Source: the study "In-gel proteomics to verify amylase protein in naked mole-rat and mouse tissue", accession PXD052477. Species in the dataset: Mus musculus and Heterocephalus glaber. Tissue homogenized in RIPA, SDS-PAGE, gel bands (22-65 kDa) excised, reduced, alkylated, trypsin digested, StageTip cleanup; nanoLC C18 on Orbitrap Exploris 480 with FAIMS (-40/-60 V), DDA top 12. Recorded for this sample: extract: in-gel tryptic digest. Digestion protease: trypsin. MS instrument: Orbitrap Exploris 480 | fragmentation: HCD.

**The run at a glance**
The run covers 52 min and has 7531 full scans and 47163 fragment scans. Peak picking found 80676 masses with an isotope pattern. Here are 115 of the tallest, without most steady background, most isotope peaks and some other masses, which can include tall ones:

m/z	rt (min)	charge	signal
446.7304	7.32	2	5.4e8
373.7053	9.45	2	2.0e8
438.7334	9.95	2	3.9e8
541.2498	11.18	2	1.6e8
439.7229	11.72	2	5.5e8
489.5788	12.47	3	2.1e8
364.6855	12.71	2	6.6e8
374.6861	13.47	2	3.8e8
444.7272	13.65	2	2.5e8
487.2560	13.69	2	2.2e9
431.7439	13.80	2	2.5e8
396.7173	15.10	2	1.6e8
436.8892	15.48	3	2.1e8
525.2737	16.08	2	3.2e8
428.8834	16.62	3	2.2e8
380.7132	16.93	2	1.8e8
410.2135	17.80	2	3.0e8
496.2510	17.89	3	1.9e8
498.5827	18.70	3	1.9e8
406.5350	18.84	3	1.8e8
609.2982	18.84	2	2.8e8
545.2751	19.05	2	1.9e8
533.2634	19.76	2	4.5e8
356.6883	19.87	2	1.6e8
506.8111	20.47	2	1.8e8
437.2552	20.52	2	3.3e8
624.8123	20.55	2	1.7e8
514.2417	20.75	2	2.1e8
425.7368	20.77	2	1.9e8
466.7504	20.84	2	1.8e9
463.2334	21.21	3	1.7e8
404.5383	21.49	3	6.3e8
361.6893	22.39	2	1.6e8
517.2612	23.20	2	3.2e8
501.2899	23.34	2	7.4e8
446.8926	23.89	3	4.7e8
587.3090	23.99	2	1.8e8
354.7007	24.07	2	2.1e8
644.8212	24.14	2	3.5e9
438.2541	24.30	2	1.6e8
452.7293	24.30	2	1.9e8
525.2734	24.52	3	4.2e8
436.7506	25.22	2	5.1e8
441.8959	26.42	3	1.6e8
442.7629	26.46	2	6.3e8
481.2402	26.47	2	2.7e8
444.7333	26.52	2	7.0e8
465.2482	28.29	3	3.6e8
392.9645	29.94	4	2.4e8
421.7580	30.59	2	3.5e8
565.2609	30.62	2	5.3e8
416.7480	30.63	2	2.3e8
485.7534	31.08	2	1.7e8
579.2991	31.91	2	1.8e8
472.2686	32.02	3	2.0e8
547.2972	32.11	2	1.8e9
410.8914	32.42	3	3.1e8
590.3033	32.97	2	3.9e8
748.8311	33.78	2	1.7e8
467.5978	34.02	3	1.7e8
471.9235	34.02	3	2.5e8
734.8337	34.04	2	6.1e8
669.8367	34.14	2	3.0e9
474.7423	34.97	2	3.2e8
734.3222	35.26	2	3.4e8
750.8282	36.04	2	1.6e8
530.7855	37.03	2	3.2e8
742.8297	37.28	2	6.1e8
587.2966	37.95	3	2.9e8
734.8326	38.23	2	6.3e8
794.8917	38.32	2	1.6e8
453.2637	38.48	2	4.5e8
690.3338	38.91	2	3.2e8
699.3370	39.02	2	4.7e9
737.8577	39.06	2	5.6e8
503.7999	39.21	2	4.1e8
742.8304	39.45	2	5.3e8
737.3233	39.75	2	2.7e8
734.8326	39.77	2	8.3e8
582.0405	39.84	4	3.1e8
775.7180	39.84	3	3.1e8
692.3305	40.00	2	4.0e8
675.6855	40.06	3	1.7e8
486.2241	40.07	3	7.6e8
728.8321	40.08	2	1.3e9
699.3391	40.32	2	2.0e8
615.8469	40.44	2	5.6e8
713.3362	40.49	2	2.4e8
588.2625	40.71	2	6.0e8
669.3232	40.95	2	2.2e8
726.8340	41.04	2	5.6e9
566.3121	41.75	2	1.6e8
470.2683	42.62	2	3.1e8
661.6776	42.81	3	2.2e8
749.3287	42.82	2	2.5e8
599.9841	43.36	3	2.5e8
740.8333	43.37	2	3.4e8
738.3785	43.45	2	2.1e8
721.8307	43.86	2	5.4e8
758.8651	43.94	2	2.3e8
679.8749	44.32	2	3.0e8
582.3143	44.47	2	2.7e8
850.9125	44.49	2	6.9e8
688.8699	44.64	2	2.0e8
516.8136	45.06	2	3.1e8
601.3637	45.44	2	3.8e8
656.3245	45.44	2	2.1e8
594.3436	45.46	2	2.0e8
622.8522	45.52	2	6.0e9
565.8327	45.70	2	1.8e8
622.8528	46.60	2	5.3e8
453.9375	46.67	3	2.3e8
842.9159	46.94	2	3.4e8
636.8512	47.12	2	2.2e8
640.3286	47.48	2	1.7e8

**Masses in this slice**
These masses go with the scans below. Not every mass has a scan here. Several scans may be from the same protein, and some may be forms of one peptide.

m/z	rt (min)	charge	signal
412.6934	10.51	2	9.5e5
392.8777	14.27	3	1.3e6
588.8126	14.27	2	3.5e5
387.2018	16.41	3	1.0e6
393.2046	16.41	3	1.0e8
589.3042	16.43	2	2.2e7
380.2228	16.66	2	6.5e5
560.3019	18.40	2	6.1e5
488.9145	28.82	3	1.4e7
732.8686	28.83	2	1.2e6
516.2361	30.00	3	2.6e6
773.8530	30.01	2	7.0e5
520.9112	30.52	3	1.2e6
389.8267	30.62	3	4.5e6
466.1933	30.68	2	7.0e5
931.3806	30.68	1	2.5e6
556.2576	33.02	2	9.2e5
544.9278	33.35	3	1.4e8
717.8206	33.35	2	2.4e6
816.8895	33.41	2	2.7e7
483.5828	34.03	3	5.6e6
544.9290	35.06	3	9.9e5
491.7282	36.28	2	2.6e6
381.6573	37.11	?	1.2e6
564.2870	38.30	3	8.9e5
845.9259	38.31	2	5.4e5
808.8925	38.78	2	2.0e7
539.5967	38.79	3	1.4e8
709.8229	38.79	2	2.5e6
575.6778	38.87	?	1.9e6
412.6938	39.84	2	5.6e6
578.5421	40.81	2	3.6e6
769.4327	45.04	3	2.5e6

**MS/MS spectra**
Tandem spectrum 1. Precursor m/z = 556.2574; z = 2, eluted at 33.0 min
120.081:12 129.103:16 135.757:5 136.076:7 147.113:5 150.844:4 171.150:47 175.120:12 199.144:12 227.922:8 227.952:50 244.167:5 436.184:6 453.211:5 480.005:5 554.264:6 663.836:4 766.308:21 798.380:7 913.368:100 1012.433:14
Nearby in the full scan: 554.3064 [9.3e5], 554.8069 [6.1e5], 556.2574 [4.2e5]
Possible peptides:
  VVFDD(-18.01)TYDR (weak)
  VVFD(-18.01)DTYDR (weak)
  VVFDDT(-18.01)YDR (very weak)
Localization is not certain.
Peak annotations (first sequence): 175.120 (y1), 453.211 (y3), 554.264 (y4), 766.308 (y6), 913.368 (y7), 1012.433 (y8), 199.144 (b2), 436.184 (y3-NH3), 171.150 (a2), 120.081 (immonium F), 136.076 (immonium Y)

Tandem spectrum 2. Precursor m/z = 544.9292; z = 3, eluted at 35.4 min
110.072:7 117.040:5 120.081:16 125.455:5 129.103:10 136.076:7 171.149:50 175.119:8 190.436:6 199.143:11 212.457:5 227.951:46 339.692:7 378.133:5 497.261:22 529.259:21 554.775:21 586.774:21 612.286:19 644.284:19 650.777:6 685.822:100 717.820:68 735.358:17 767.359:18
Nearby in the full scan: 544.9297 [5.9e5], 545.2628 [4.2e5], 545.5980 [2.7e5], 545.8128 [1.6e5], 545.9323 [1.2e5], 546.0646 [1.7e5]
Possible peptides:
  VVFDDTYDRSM(+15.99)LR (very strong)
Peak annotations: 175.119 (y1), 339.692 (y5 2+), 529.259 (y8 2+), 586.774 (y9 2+), 644.284 (y10 2+), 717.820 (y11 2+), 767.359 (y12 2+), 199.143 (b2), 497.261 (y8-CH4SO 2+), 554.775 (y9-CH4SO 2+), 612.286 (y10-CH4SO 2+), 685.822 (y11-CH4SO 2+), 735.358 (y12-CH4SO 2+), 171.149 (a2), 378.133 (internal FDD), 120.081 (immonium F), 136.076 (immonium Y)

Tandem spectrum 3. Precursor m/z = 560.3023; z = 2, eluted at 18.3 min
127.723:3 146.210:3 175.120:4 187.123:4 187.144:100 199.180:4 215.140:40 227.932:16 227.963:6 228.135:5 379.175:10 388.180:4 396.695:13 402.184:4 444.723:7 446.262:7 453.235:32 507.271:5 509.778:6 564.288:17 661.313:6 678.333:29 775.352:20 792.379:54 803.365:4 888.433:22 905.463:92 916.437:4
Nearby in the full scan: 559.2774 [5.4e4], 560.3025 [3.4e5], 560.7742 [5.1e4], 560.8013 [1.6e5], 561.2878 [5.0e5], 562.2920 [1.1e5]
Possible peptides:
  TILNNGKTCR (very strong)
Peak annotations: 175.120 (y1), 379.175 (y3), 507.271 (y4), 564.288 (y5), 678.333 (y6), 792.379 (y7), 396.695 (y7 2+), 905.463 (y8), 453.235 (y8 2+), 509.778 (y9 2+), 215.140 (b2), 661.313 (y6-NH3), 775.352 (y7-NH3), 388.180 (y7-NH3 2+), 888.433 (y8-NH3), 444.723 (y8-NH3 2+), 187.144 (a2), 228.135 (internal LN)

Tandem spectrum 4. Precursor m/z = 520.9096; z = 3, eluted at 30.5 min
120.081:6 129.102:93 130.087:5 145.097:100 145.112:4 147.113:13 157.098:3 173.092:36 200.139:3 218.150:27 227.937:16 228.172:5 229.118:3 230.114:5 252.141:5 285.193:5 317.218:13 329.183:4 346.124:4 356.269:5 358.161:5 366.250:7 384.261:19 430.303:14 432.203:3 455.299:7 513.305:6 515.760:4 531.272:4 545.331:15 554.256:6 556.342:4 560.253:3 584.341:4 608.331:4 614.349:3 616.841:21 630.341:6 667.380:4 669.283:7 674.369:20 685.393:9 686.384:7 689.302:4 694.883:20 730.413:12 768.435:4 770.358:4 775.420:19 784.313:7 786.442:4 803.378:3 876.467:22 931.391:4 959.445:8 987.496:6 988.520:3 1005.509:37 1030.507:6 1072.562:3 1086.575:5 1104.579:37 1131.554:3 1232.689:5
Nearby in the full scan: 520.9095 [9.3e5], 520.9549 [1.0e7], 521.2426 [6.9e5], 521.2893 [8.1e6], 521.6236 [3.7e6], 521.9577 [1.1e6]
Possible peptides:
  TC(+57.02)R(+14.02)VVFDDTYDR (weak)
Peak annotations: 554.256 (y4), 669.283 (y5), 784.313 (y6), 432.203 (b3), 531.272 (b4), 630.341 (b5), 120.081 (immonium F)

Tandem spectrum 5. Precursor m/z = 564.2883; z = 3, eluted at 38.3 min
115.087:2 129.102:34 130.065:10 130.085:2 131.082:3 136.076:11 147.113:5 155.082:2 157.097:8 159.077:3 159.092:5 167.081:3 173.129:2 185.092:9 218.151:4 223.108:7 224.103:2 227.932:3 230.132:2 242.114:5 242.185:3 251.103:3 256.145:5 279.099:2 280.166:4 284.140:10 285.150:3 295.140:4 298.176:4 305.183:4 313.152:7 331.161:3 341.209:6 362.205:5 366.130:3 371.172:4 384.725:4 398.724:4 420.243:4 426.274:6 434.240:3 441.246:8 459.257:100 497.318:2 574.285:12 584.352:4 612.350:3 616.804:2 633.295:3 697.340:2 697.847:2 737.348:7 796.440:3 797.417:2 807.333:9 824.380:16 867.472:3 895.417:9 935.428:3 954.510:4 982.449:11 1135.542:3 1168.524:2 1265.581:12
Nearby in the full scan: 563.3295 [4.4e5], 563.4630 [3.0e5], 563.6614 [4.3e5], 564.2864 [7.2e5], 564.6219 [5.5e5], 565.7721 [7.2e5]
Possible peptides:
  PSLKPWSASYDPGSAK (very strong)
Peak annotations: 147.113 (y1), 218.151 (y2), 305.183 (y3), 362.205 (y4), 459.257 (y5), 230.132 (y5 2+), 574.285 (y6), 737.348 (y7), 824.380 (y8), 895.417 (y9), 982.449 (y10), 1168.524 (y11), 1265.581 (y12), 633.295 (y12 2+), 697.340 (y13 2+), 185.092 (b2), 298.176 (b3), 426.274 (b4), 796.440 (b7), 398.724 (b7 2+), 867.472 (b8), 434.240 (b8 2+), 954.510 (b9), 616.804 (b11 2+), 129.102 (y1-H2O), 130.085 (y1-NH3), 441.246 (y5-H2O), 167.081 (b2-H2O), 280.166 (b3-H2O), 157.097 (a2), 131.082 (internal SA-CO), 155.082 (internal PG), 159.077 (internal SA), 223.108 (internal SY-CO), 224.103 (internal PGS-H2O), 242.114 (internal PGS), 242.185 (internal LK), 251.103 (internal SY), 256.145 (internal PW-CO), 279.099 (internal YD), 284.140 (internal PW), 313.152 (internal PGSA), 366.130 (internal SYD), 371.172 (internal PWS), 136.076 (immonium Y), 159.092 (immonium W), 697.847 (y13 2+ M+1)

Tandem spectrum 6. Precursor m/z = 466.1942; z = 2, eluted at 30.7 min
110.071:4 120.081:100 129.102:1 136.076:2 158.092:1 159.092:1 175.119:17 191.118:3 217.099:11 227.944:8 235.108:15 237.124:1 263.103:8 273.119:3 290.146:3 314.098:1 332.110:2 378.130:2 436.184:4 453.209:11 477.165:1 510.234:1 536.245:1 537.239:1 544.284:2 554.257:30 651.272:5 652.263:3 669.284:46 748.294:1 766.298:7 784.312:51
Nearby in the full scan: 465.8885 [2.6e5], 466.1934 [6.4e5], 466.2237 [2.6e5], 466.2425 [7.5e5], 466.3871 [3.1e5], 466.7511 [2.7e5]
Possible peptides:
  FDDTYDR (very strong)
Peak annotations: 175.119 (y1), 290.146 (y2), 453.209 (y3), 554.257 (y4), 669.284 (y5), 784.312 (y6), 263.103 (b2), 378.130 (b3), 158.092 (y1-NH3), 273.119 (y2-NH3), 436.184 (y3-NH3), 536.245 (y4-H2O), 651.272 (y5-H2O), 652.263 (y5-NH3), 766.298 (y6-H2O), 235.108 (a2), 314.098 (internal DDT-H2O), 332.110 (internal DDT), 120.081 (immonium F), 136.076 (immonium Y)

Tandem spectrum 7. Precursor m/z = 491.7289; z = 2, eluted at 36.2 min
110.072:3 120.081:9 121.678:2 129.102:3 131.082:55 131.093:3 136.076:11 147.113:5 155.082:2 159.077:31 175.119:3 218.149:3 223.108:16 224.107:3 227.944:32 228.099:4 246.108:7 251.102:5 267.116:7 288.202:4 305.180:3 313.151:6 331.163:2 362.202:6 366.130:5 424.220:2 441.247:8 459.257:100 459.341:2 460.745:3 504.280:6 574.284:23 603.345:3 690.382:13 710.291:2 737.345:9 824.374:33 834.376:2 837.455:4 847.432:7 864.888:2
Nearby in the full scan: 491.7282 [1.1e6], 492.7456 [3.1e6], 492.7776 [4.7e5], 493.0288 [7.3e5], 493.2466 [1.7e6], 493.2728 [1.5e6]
Compared with scan 5, the neutral mass is about 708.40 Da lighter. Shared peaks include scan 5's y1, y2, y3, y4, y5, y6, y7 and y8. Moved by the same mass: that scan's b8 to 159.077 (b2 here), b9 to 246.108 (b3 here).
Possible peptides:
  SASYDPGSAK (very strong)
Peak annotations: 147.113 (y1), 218.149 (y2), 305.180 (y3), 362.202 (y4), 459.257 (y5), 574.284 (y6), 737.345 (y7), 824.374 (y8), 159.077 (b2), 246.108 (b3), 129.102 (y1-H2O), 441.247 (y5-H2O), 228.099 (b3-H2O), 131.082 (a2), 155.082 (internal PG), 223.108 (internal SY-CO), 251.102 (internal SY), 313.151 (internal PGSA), 366.130 (internal SYD), 136.076 (immonium Y)

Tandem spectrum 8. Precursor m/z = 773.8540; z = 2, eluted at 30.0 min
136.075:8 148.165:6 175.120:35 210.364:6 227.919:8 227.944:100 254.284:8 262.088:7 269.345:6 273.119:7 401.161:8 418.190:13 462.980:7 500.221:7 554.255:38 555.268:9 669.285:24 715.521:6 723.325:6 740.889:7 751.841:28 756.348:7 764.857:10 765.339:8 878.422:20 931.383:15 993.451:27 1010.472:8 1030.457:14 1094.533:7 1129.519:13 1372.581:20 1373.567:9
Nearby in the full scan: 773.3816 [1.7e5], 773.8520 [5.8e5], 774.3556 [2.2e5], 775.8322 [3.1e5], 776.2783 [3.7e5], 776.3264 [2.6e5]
Against scan 6, this peptide measures about 615.32 Da heavier. The peaks in common include scan 6's y1, y4 and y5. Shifted by that mass: scan 6's b2 to 878.422 (b7 here), b3 to 993.451 (b8 here).
Possible peptides:
  TC(+57.02)RVVFDDTYDR (very strong)
Peak annotations: 175.120 (y1), 554.255 (y4), 669.285 (y5), 931.383 (y7), 1030.457 (y8), 1129.519 (y9), 723.325 (y11 2+), 262.088 (b2), 418.190 (b3), 878.422 (b7), 993.451 (b8), 1372.581 (b11), 273.119 (y2-NH3), 401.161 (b3-NH3), 500.221 (b4-NH3), 764.857 (p-H2O 2+), 765.339 (p-NH3 2+), 136.075 (immonium Y)

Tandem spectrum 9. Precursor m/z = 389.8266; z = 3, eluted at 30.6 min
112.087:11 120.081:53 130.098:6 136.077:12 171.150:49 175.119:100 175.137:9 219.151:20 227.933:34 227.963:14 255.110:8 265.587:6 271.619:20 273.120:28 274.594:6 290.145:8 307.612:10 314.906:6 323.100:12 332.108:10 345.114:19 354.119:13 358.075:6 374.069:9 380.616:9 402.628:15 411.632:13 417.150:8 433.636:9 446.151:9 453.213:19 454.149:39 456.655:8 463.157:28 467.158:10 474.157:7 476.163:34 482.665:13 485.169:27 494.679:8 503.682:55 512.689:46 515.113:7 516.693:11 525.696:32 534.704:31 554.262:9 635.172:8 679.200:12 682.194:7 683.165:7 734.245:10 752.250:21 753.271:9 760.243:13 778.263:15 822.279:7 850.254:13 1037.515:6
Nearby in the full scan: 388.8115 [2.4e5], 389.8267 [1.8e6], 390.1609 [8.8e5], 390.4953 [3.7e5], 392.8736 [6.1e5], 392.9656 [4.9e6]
Compared with scan 6, the neutral mass is about 236.08 Da heavier. Recurring here: scan 6's y1, y2, y3 and y4.
Possible peptides:
  VVFDDTYDR, carrying a calcium ion in place of two protons (+37.947 Da) at an undetermined site (strong)
Peak annotations: 175.119 (y1), 290.145 (y2), 453.213 (y3), 554.262 (y4), 354.119 (y5 2+), 411.632 (y6 2+), 485.169 (y7 2+), 534.704 (y8 2+), 273.120 (y2-NH3), 345.114 (y5-H2O 2+), 402.628 (y6-H2O 2+), 476.163 (y7-H2O 2+), 525.696 (y8-H2O 2+), 171.150 (a2), 112.087 (immonium R-NH3), 120.081 (immonium F), 136.077 (immonium Y)

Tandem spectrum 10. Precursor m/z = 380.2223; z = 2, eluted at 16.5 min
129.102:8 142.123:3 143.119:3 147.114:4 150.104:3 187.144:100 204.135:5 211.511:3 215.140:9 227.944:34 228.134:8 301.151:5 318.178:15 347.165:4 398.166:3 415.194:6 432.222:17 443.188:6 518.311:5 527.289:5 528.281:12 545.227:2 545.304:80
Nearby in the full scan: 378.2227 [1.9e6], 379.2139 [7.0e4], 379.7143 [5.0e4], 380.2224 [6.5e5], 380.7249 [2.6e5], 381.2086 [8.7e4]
Against scan 3, this peptide measures about 360.16 Da lighter. The peaks in common include that scan's b2. Shifted by that mass: that scan's y4 to 147.114 (y1 here), y5 to 204.135 (y2 here), y6 to 318.178 (y3 here), y7 to 432.222 (y4 here), y8 to 545.304 (y5 here).
Possible peptides:
  TILNNGK (very strong)
Peak annotations: 147.114 (y1), 204.135 (y2), 318.178 (y3), 432.222 (y4), 545.304 (y5), 215.140 (b2), 129.102 (y1-H2O), 301.151 (y3-NH3), 415.194 (y4-NH3), 528.281 (y5-NH3), 187.144 (a2), 228.134 (internal LN)

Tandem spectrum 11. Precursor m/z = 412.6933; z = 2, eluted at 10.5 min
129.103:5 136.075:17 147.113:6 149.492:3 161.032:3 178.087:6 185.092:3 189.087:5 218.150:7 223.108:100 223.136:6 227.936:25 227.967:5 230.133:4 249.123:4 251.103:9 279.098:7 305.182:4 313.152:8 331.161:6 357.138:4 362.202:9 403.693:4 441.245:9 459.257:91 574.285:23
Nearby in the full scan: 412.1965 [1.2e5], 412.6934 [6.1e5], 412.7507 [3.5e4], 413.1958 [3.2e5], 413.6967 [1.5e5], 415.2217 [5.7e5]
Relative to scan 7, the neutral mass is about 158.07 Da lighter. Shared peaks include that scan's y1, y2, y3, y4, y5 and y6.
Possible peptides:
  SYDPGSAK (very strong)
Peak annotations: 147.113 (y1), 218.150 (y2), 305.182 (y3), 362.202 (y4), 459.257 (y5), 230.133 (y5 2+), 574.285 (y6), 251.103 (b2), 129.103 (y1-H2O), 441.245 (y5-H2O), 223.108 (a2), 279.098 (internal YD), 313.152 (internal PGSA), 357.138 (internal DPGS), 136.075 (immonium Y)

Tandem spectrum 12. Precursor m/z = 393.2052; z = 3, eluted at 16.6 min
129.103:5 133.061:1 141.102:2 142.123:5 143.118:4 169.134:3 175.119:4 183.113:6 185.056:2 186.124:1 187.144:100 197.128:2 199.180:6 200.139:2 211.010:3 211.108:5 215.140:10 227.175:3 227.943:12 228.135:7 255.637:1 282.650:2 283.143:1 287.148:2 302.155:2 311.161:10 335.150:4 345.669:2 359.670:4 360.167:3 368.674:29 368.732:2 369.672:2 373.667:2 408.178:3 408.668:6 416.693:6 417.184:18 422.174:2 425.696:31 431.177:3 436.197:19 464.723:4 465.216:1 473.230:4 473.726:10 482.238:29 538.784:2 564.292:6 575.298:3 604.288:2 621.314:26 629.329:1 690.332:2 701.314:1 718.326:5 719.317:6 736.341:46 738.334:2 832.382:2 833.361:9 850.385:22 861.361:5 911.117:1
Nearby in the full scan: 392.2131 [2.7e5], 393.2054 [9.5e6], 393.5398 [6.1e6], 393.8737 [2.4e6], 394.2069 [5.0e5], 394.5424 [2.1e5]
Against scan 3, this peptide measures about 58.00 Da heavier. Recurring here: scan 3's b2 and y1. Shifted by that mass, divided by the ion's charge: scan 3's y6 to 736.341, y7 to 850.385, y7 2+ to 425.696, y8 2+ to 482.238, y9 2+ to 538.784.
Possible peptides:
  TILNN(+0.98)GKTC(+57.02)R (very strong)
Peak annotations: 175.119 (y1), 335.150 (y2), 436.197 (y3), 564.292 (y4), 282.650 (y4 2+), 621.314 (y5), 311.161 (y5 2+), 736.341 (y6), 368.674 (y6 2+), 850.385 (y7), 425.696 (y7 2+), 482.238 (y8 2+), 538.784 (y9 2+), 215.140 (b2), 604.288 (y5-NH3), 302.155 (y5-H2O 2+), 718.326 (y6-H2O), 719.317 (y6-NH3), 359.670 (y6-H2O 2+), 833.361 (y7-NH3), 416.693 (y7-H2O 2+), 417.184 (y7-NH3 2+), 473.230 (y8-H2O 2+), 473.726 (y8-NH3 2+), 197.128 (b2-H2O), 187.144 (a2), 186.124 (internal GK), 199.180 (internal IL-CO), 200.139 (internal LN-CO), 227.175 (internal IL), 228.135 (internal LN)

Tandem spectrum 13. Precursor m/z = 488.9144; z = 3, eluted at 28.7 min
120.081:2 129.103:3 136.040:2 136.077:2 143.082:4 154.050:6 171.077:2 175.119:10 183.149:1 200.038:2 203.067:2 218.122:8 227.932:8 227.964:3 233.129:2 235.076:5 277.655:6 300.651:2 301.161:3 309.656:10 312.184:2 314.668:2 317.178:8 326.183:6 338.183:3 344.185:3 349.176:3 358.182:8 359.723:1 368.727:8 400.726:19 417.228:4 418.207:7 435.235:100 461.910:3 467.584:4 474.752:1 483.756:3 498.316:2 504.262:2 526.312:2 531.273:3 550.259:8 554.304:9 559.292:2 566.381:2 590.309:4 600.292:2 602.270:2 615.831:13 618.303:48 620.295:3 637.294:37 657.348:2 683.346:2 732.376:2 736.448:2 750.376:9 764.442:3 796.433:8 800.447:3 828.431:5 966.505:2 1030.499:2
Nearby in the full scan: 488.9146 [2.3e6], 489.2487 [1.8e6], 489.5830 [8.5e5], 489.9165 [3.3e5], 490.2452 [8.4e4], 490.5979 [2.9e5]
Possible peptides:
  SM(+15.99)LRGGPLSDPYR (very strong)
Peak annotations: 175.119 (y1), 338.183 (y2), 435.235 (y3), 218.122 (y3 2+), 550.259 (y4), 637.294 (y5), 750.376 (y6), 559.292 (y10 2+), 615.831 (y11 2+), 235.076 (b2), 504.262 (b4), 618.303 (b6), 309.656 (b6 2+), 358.182 (b7 2+), 1030.499 (b10), 417.228 (y3-H2O), 418.207 (y3-NH3), 171.077 (b2-CH4SO), 554.304 (b6-CH4SO), 600.292 (b6-H2O), 300.651 (b6-H2O 2+), 349.176 (b7-H2O 2+), 764.442 (b8-CH4SO), 966.505 (b10-CH4SO), 590.309 (a6), 467.584 (p-CH4SO 3+), 203.067 (internal SD), 136.077 (immonium Y)

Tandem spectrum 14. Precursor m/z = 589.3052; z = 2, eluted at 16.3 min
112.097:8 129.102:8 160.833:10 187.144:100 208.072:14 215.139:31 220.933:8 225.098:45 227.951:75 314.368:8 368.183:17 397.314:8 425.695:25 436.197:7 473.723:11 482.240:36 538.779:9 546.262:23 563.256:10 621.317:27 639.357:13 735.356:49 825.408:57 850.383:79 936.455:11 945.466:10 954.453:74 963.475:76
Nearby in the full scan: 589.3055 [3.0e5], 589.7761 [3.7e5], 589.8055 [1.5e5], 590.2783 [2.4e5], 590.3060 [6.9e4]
The same neutral mass as scan 12, at another charge and at about the same time. A modification may sit on another residue here, which would move the fragments between the two sites. Recurring here: scan 12's b2, y3, y5, y7, y7 2+, y8 2+ and y9 2+.
Possible peptides:
  TILN(+0.98)NGKTC(+57.02)R (very strong)
Peak annotations: 436.197 (y3), 621.317 (y5), 735.356 (y6), 368.183 (y6 2+), 850.383 (y7), 425.695 (y7 2+), 963.475 (y8), 482.240 (y8 2+), 538.779 (y9 2+), 215.139 (b2), 473.723 (y8-NH3 2+), 187.144 (a2)

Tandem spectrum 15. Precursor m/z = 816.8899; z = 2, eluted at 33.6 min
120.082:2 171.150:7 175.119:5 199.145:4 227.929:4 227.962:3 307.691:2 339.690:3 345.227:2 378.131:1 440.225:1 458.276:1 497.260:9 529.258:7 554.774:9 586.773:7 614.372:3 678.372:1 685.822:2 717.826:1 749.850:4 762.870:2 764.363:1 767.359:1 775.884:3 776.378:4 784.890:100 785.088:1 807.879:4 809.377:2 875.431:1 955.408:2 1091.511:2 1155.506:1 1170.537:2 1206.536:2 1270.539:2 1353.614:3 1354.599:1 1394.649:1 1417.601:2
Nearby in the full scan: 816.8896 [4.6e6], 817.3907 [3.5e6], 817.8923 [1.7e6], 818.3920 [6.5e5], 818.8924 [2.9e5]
Same neutral mass as scan 2, in a different charge state, but 2 min earlier. Recurring here: scan 2's b2, y1, y8 2+, y9 2+, y11 2+ and y12 2+.
Possible peptides:
  VVFDDTYDRSM(+15.99)LR (very strong)
Peak annotations: 175.119 (y1), 678.372 (y5), 529.258 (y8 2+), 586.773 (y9 2+), 717.826 (y11 2+), 767.359 (y12 2+), 199.145 (b2), 955.408 (b8), 458.276 (y4-CH4SO), 614.372 (y5-CH4SO), 776.378 (y6-NH3), 497.260 (y8-CH4SO 2+), 1155.506 (y9-NH3), 554.774 (y9-CH4SO 2+), 1270.539 (y10-NH3), 1417.601 (y11-NH3), 685.822 (y11-CH4SO 2+), 171.150 (a2), 784.890 (p-CH4SO 2+), 807.879 (p-H2O 2+), 378.131 (internal FDD), 120.082 (immonium F)

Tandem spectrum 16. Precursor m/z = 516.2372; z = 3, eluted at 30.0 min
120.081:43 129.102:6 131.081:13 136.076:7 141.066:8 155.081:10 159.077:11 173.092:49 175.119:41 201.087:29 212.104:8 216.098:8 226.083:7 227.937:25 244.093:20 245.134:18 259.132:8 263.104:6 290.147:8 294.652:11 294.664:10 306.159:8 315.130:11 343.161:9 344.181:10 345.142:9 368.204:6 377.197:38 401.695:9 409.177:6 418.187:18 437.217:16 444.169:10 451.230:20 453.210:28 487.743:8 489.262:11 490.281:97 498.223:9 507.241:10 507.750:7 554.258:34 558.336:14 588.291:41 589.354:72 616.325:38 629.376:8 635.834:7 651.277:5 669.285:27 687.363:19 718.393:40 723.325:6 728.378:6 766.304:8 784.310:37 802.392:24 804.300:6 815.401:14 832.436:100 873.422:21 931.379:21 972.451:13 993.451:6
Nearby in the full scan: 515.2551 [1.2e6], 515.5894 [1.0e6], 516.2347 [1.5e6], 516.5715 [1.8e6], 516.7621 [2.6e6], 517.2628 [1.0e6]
The same neutral mass as scan 8, at another charge and at about the same time. The peaks in common include scan 8's b3, b8, y1, y4, y5, y7 and y11 2+.
Possible peptides:
  TC(+57.02)RVVFDDTYDR (very strong)
Peak annotations: 175.119 (y1), 290.147 (y2), 453.210 (y3), 554.258 (y4), 669.285 (y5), 784.310 (y6), 931.379 (y7), 723.325 (y11 2+), 418.187 (b3), 259.132 (b4 2+), 616.325 (b5), 993.451 (b8), 651.277 (y5-H2O), 766.304 (y6-H2O), 120.081 (immonium F), 136.076 (immonium Y)

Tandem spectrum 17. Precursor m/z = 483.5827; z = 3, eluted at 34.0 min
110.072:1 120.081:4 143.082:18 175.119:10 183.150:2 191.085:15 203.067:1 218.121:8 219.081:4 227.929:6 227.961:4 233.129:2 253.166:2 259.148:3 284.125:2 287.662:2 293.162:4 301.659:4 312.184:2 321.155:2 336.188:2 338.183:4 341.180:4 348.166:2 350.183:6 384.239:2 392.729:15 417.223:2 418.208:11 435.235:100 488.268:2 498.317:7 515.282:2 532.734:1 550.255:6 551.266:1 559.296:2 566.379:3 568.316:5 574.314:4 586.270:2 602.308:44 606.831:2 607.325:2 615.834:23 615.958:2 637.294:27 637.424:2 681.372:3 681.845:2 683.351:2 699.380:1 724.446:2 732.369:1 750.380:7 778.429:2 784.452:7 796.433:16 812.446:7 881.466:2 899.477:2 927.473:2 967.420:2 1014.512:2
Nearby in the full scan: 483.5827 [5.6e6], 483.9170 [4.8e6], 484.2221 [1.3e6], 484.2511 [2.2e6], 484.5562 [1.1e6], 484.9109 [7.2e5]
Relative to scan 13, the neutral mass is about 16.00 Da lighter. The peaks in common include scan 13's y1, y2, y3, y3 2+, y5, y6, y10 2+ and y11 2+. Shifted by that mass, divided by the ion's charge: that scan's b2 to 219.081, b4 to 488.268, b6 to 602.308, b6 2+ to 301.659, b7 2+ to 350.183.
Possible peptides:
  SMLRGGPLSDPYR (very strong)
Peak annotations: 175.119 (y1), 338.183 (y2), 435.235 (y3), 218.121 (y3 2+), 637.294 (y5), 750.380 (y6), 559.296 (y10 2+), 615.834 (y11 2+), 219.081 (b2), 488.268 (b4), 602.308 (b6), 301.659 (b6 2+), 350.183 (b7 2+), 812.446 (b8), 899.477 (b9), 1014.512 (b10), 321.155 (y2-NH3), 417.223 (y3-H2O), 418.208 (y3-NH3), 732.369 (y6-H2O), 606.831 (y11-H2O 2+), 607.325 (y11-NH3 2+), 341.180 (b7-H2O 2+), 881.466 (b9-H2O), 191.085 (a2), 574.314 (a6), 784.452 (a8), 203.067 (internal SD), 384.239 (internal LRGG)

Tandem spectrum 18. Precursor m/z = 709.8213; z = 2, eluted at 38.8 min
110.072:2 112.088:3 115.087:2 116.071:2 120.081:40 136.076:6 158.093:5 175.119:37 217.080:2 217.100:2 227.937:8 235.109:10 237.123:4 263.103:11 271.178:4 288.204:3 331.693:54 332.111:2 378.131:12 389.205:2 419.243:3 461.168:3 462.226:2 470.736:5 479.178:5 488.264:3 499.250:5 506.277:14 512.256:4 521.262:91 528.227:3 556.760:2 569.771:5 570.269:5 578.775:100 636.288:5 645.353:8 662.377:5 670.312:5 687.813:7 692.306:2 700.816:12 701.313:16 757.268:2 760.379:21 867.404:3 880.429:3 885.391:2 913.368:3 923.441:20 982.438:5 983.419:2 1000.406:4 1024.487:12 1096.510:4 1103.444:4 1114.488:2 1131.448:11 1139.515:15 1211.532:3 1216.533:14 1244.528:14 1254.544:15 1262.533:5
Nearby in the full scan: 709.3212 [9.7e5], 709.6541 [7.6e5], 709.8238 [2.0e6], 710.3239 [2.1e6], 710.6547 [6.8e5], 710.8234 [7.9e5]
Against scan 6, this peptide measures about 487.25 Da heavier. Shared peaks include that scan's b2, b3 and y1.
Possible peptides:
  FDDTYDRSMLR (very strong)
Peak annotations: 175.119 (y1), 288.204 (y2), 419.243 (y3), 506.277 (y4), 662.377 (y5), 331.693 (y5 2+), 389.205 (y6 2+), 470.736 (y7 2+), 521.262 (y8 2+), 578.775 (y9 2+), 636.288 (y10 2+), 263.103 (b2), 378.131 (b3), 479.178 (b4), 757.268 (b6), 913.368 (b7), 1000.406 (b8), 1131.448 (b9), 1244.528 (b10), 158.093 (y1-NH3), 271.178 (y2-NH3), 488.264 (y4-H2O), 645.353 (y5-NH3), 760.379 (y6-NH3), 923.441 (y7-NH3), 462.226 (y7-NH3 2+), 1024.487 (y8-NH3), 512.256 (y8-H2O 2+), 1139.515 (y9-NH3), 569.771 (y9-H2O 2+), 1254.544 (y10-NH3), 461.168 (b4-H2O), 235.109 (a2), 1103.444 (a9), 1216.533 (a10), 700.816 (p-H2O 2+), 701.313 (p-NH3 2+), 217.080 (internal DT), 332.111 (internal DDT), 112.088 (immonium R-NH3), 120.081 (immonium F), 136.076 (immonium Y), 570.269 (y9-H2O 2+ M+1)

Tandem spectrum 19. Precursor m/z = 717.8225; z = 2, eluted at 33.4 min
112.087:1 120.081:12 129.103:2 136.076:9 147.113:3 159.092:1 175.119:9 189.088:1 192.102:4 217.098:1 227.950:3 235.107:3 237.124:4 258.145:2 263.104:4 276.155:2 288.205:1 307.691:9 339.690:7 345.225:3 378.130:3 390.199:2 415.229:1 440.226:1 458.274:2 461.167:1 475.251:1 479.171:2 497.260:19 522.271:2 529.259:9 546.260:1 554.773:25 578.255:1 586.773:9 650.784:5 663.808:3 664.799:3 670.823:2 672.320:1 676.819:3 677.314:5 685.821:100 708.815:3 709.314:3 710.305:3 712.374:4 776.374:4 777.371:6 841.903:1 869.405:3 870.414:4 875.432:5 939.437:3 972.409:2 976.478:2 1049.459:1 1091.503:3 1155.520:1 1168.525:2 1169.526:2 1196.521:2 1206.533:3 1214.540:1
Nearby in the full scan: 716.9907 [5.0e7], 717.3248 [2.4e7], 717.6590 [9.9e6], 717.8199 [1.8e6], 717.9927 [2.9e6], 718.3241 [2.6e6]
Against scan 18, the neutral mass is about 16.00 Da heavier. The peaks in common include scan 18's b2, b3, y1 and y2. Moved by the same mass, divided by the ion's charge: that scan's y4 to 522.271, y5 2+ to 339.690, y8 2+ to 529.259, y9 2+ to 586.773.
Possible peptides:
  FDDTYDRSM(+15.99)LR (very strong)
Peak annotations: 175.119 (y1), 288.205 (y2), 522.271 (y4), 339.690 (y5 2+), 529.259 (y8 2+), 586.773 (y9 2+), 263.104 (b2), 378.130 (b3), 458.274 (y4-CH4SO), 307.691 (y5-CH4SO 2+), 776.374 (y6-NH3), 939.437 (y7-NH3), 497.260 (y8-CH4SO 2+), 1155.520 (y9-NH3), 554.773 (y9-CH4SO 2+), 578.255 (y9-NH3 2+), 461.167 (b4-H2O), 1196.521 (b10-CH4SO), 235.107 (a2), 685.821 (p-CH4SO 2+), 708.815 (p-H2O 2+), 709.314 (p-NH3 2+), 112.087 (immonium R-NH3), 120.081 (immonium F), 136.076 (immonium Y)

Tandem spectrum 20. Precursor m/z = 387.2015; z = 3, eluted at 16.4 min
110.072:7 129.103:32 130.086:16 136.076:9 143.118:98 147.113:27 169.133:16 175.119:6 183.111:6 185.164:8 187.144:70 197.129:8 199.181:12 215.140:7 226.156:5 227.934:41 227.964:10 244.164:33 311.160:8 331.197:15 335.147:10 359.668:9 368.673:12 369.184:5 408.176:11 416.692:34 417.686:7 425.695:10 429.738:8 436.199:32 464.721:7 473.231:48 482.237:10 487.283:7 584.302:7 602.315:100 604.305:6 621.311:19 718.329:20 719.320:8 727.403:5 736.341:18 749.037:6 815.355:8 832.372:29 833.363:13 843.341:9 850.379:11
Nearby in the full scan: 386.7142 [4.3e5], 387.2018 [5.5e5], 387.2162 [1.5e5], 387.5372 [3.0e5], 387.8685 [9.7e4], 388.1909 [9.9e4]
Compared with scan 3, the neutral mass is about 39.99 Da heavier. The peaks in common include scan 3's b2 and y1. Shifted by that mass, divided by the ion's charge: that scan's y6 to 718.329, y7 to 832.372, y7 2+ to 416.692, y8 2+ to 473.231.
Possible peptides:
  TILNN(-17.03)GKTC(+57.02)R (moderate)
Peak annotations: 175.119 (y1), 335.147 (y2), 436.199 (y3), 621.311 (y5), 311.160 (y5 2+), 718.329 (y6), 359.668 (y6 2+), 832.372 (y7), 416.692 (y7 2+), 473.231 (y8 2+), 215.140 (b2), 408.176 (y7-NH3 2+), 464.721 (y8-NH3 2+), 197.129 (b2-H2O), 187.144 (a2)

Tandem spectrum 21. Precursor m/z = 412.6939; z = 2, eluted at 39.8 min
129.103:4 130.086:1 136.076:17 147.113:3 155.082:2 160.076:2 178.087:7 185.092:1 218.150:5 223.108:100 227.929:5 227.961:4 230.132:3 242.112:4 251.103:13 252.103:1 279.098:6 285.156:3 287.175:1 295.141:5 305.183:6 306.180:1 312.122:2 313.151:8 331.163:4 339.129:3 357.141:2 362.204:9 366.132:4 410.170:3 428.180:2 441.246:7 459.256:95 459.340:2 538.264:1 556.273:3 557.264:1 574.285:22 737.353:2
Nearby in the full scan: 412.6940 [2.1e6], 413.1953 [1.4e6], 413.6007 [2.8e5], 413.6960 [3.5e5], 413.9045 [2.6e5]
Same precursor as scan 11, but 29 min later. Shared peaks include that scan's b2, y1, y2, y3, y4, y5, y5 2+ and y6.
Possible peptides:
  SYDPGSAK (very strong)
Peak annotations: 147.113 (y1), 218.150 (y2), 305.183 (y3), 362.204 (y4), 459.256 (y5), 230.132 (y5 2+), 574.285 (y6), 737.353 (y7), 251.103 (b2), 366.132 (b3), 129.103 (y1-H2O), 130.086 (y1-NH3), 287.175 (y3-H2O), 441.246 (y5-H2O), 556.273 (y6-H2O), 557.264 (y6-NH3), 223.108 (a2), 155.082 (internal PG), 242.112 (internal PGS), 279.098 (internal YD), 313.151 (internal PGSA), 357.141 (internal DPGS), 136.076 (immonium Y)

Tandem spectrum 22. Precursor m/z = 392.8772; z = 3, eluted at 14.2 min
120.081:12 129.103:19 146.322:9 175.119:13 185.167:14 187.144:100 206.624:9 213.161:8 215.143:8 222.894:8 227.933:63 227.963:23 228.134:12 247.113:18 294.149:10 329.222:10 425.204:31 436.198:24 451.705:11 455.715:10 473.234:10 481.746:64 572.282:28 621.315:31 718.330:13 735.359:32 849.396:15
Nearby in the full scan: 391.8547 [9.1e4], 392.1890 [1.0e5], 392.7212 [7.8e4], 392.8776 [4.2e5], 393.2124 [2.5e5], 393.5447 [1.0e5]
Relative to scan 3, this peptide measures about 57.02 Da heavier. Recurring here: that scan's y1. Moved by the same mass, divided by the ion's charge: that scan's y3 to 436.198, y5 to 621.315, y6 to 735.359, y7 to 849.396, y7 2+ to 425.204.
Possible peptides:
  TILNNGKTC(+57.02)R (very strong)
Peak annotations: 175.119 (y1), 436.198 (y3), 621.315 (y5), 735.359 (y6), 849.396 (y7), 425.204 (y7 2+), 481.746 (y8 2+), 718.330 (y6-NH3), 473.234 (y8-NH3 2+), 187.144 (a2), 228.134 (internal LN)

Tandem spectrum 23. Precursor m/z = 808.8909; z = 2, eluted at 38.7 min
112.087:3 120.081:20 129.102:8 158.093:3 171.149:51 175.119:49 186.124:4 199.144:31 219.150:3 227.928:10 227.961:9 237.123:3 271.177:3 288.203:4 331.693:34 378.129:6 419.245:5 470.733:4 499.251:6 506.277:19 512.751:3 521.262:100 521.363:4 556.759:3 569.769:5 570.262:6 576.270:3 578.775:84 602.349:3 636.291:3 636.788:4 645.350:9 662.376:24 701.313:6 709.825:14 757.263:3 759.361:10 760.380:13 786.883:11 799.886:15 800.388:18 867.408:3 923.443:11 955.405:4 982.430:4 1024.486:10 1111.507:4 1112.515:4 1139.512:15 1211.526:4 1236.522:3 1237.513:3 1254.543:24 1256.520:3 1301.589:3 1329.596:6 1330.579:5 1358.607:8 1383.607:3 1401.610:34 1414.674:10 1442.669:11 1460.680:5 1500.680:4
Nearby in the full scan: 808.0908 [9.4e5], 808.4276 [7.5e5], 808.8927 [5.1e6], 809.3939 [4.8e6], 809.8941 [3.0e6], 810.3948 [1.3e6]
Relative to scan 15, this peptide measures about 16.00 Da lighter. The peaks in common include that scan's b2, b8 and y1. Shifted by that mass, divided by the ion's charge: scan 15's y5 to 662.376, y8 2+ to 521.262, y9 2+ to 578.775, y11 2+ to 709.825, y12 2+ to 759.361.
Possible peptides:
  VVFDDTYDRSMLR (very strong)
Peak annotations: 175.119 (y1), 288.203 (y2), 419.245 (y3), 506.277 (y4), 662.376 (y5), 470.733 (y7 2+), 521.262 (y8 2+), 578.775 (y9 2+), 636.291 (y10 2+), 709.825 (y11 2+), 759.361 (y12 2+), 199.144 (b2), 576.270 (b5), 955.405 (b8), 1111.507 (b9), 1329.596 (b11), 1442.669 (b12), 158.093 (y1-NH3), 271.177 (y2-NH3), 645.350 (y5-NH3), 760.380 (y6-NH3), 923.443 (y7-NH3), 1024.486 (y8-NH3), 512.751 (y8-NH3 2+), 1139.512 (y9-NH3), 569.769 (y9-H2O 2+), 570.262 (y9-NH3 2+), 1254.543 (y10-NH3), 1401.610 (y11-NH3), 701.313 (y11-NH3 2+), 1500.680 (y12-NH3), 171.149 (a2), 1301.589 (a11), 1414.674 (a12), 799.886 (p-H2O 2+), 800.388 (p-NH3 2+), 378.129 (internal FDD), 112.087 (immonium R-NH3), 120.081 (immonium F), 636.788 (y10 2+ M+1), 1112.515 (b9 M+1)

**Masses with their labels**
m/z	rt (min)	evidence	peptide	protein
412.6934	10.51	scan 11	SYDPGSAK	CA3
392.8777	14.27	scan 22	TILNNGKTC(+57.02)R	CA3
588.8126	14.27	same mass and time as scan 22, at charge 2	TILNNGKTC(+57.02)R	CA3
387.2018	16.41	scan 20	TILNN(-17.03)GKTC(+57.02)R (uncertain)	CA3, if the peptide is right
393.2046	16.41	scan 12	TILNN(+0.98)GKTC(+57.02)R	CA3
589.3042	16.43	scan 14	TILN(+0.98)NGKTC(+57.02)R	CA3
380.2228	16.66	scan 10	TILNNGK	CA3
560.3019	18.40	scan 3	TILNNGKTCR	CA3
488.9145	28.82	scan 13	SM(+15.99)LRGGPLSDPYR	CA3
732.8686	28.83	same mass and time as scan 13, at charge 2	SM(+15.99)LRGGPLSDPYR	CA3
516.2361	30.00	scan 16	TC(+57.02)RVVFDDTYDR	CA3
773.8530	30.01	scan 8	TC(+57.02)RVVFDDTYDR	CA3
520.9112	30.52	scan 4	TC(+57.02)R(+14.02)VVFDDTYDR (only a guess)	CA3, if the peptide is right
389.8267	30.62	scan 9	VVFDDTYDR with a calcium ion in place of two protons (+37.947 Da) (unlocalised)	CA3
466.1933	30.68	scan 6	FDDTYDR	CA3
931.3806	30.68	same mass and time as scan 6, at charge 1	FDDTYDR	CA3
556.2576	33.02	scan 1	VVFDD(-18.01)TYDR (site uncertain)	CA3
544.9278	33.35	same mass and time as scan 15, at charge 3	VVFDDTYDRSM(+15.99)LR	CA3
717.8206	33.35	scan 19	FDDTYDRSM(+15.99)LR	CA3
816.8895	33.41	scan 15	VVFDDTYDRSM(+15.99)LR	CA3
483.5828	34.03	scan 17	SMLRGGPLSDPYR	CA3
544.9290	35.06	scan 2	VVFDDTYDRSM(+15.99)LR	CA3
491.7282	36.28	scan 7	SASYDPGSAK	CA3
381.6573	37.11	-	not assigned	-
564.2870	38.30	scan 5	PSLKPWSASYDPGSAK	CA3
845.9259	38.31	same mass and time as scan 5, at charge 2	PSLKPWSASYDPGSAK	CA3
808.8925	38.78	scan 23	VVFDDTYDRSMLR	CA3
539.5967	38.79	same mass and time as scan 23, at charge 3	VVFDDTYDRSMLR	CA3
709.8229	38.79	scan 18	FDDTYDRSMLR	CA3
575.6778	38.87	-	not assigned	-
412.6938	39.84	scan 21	SYDPGSAK	CA3
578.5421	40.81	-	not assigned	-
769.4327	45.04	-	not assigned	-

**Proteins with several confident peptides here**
- Scans 1, 2, 3, 5, 6, 7, 8, 9, 10, 11, 12, 13, 14, 15, 16, 17, 18, 19, 21, 22 and 23: 11 peptides of Carbonic anhydrase (CA3, A0A0P6IYI5, Heterocephalus glaber). These scans cover residues 77-124 of its 295 residues. Scans 4 and 20 may belong here too.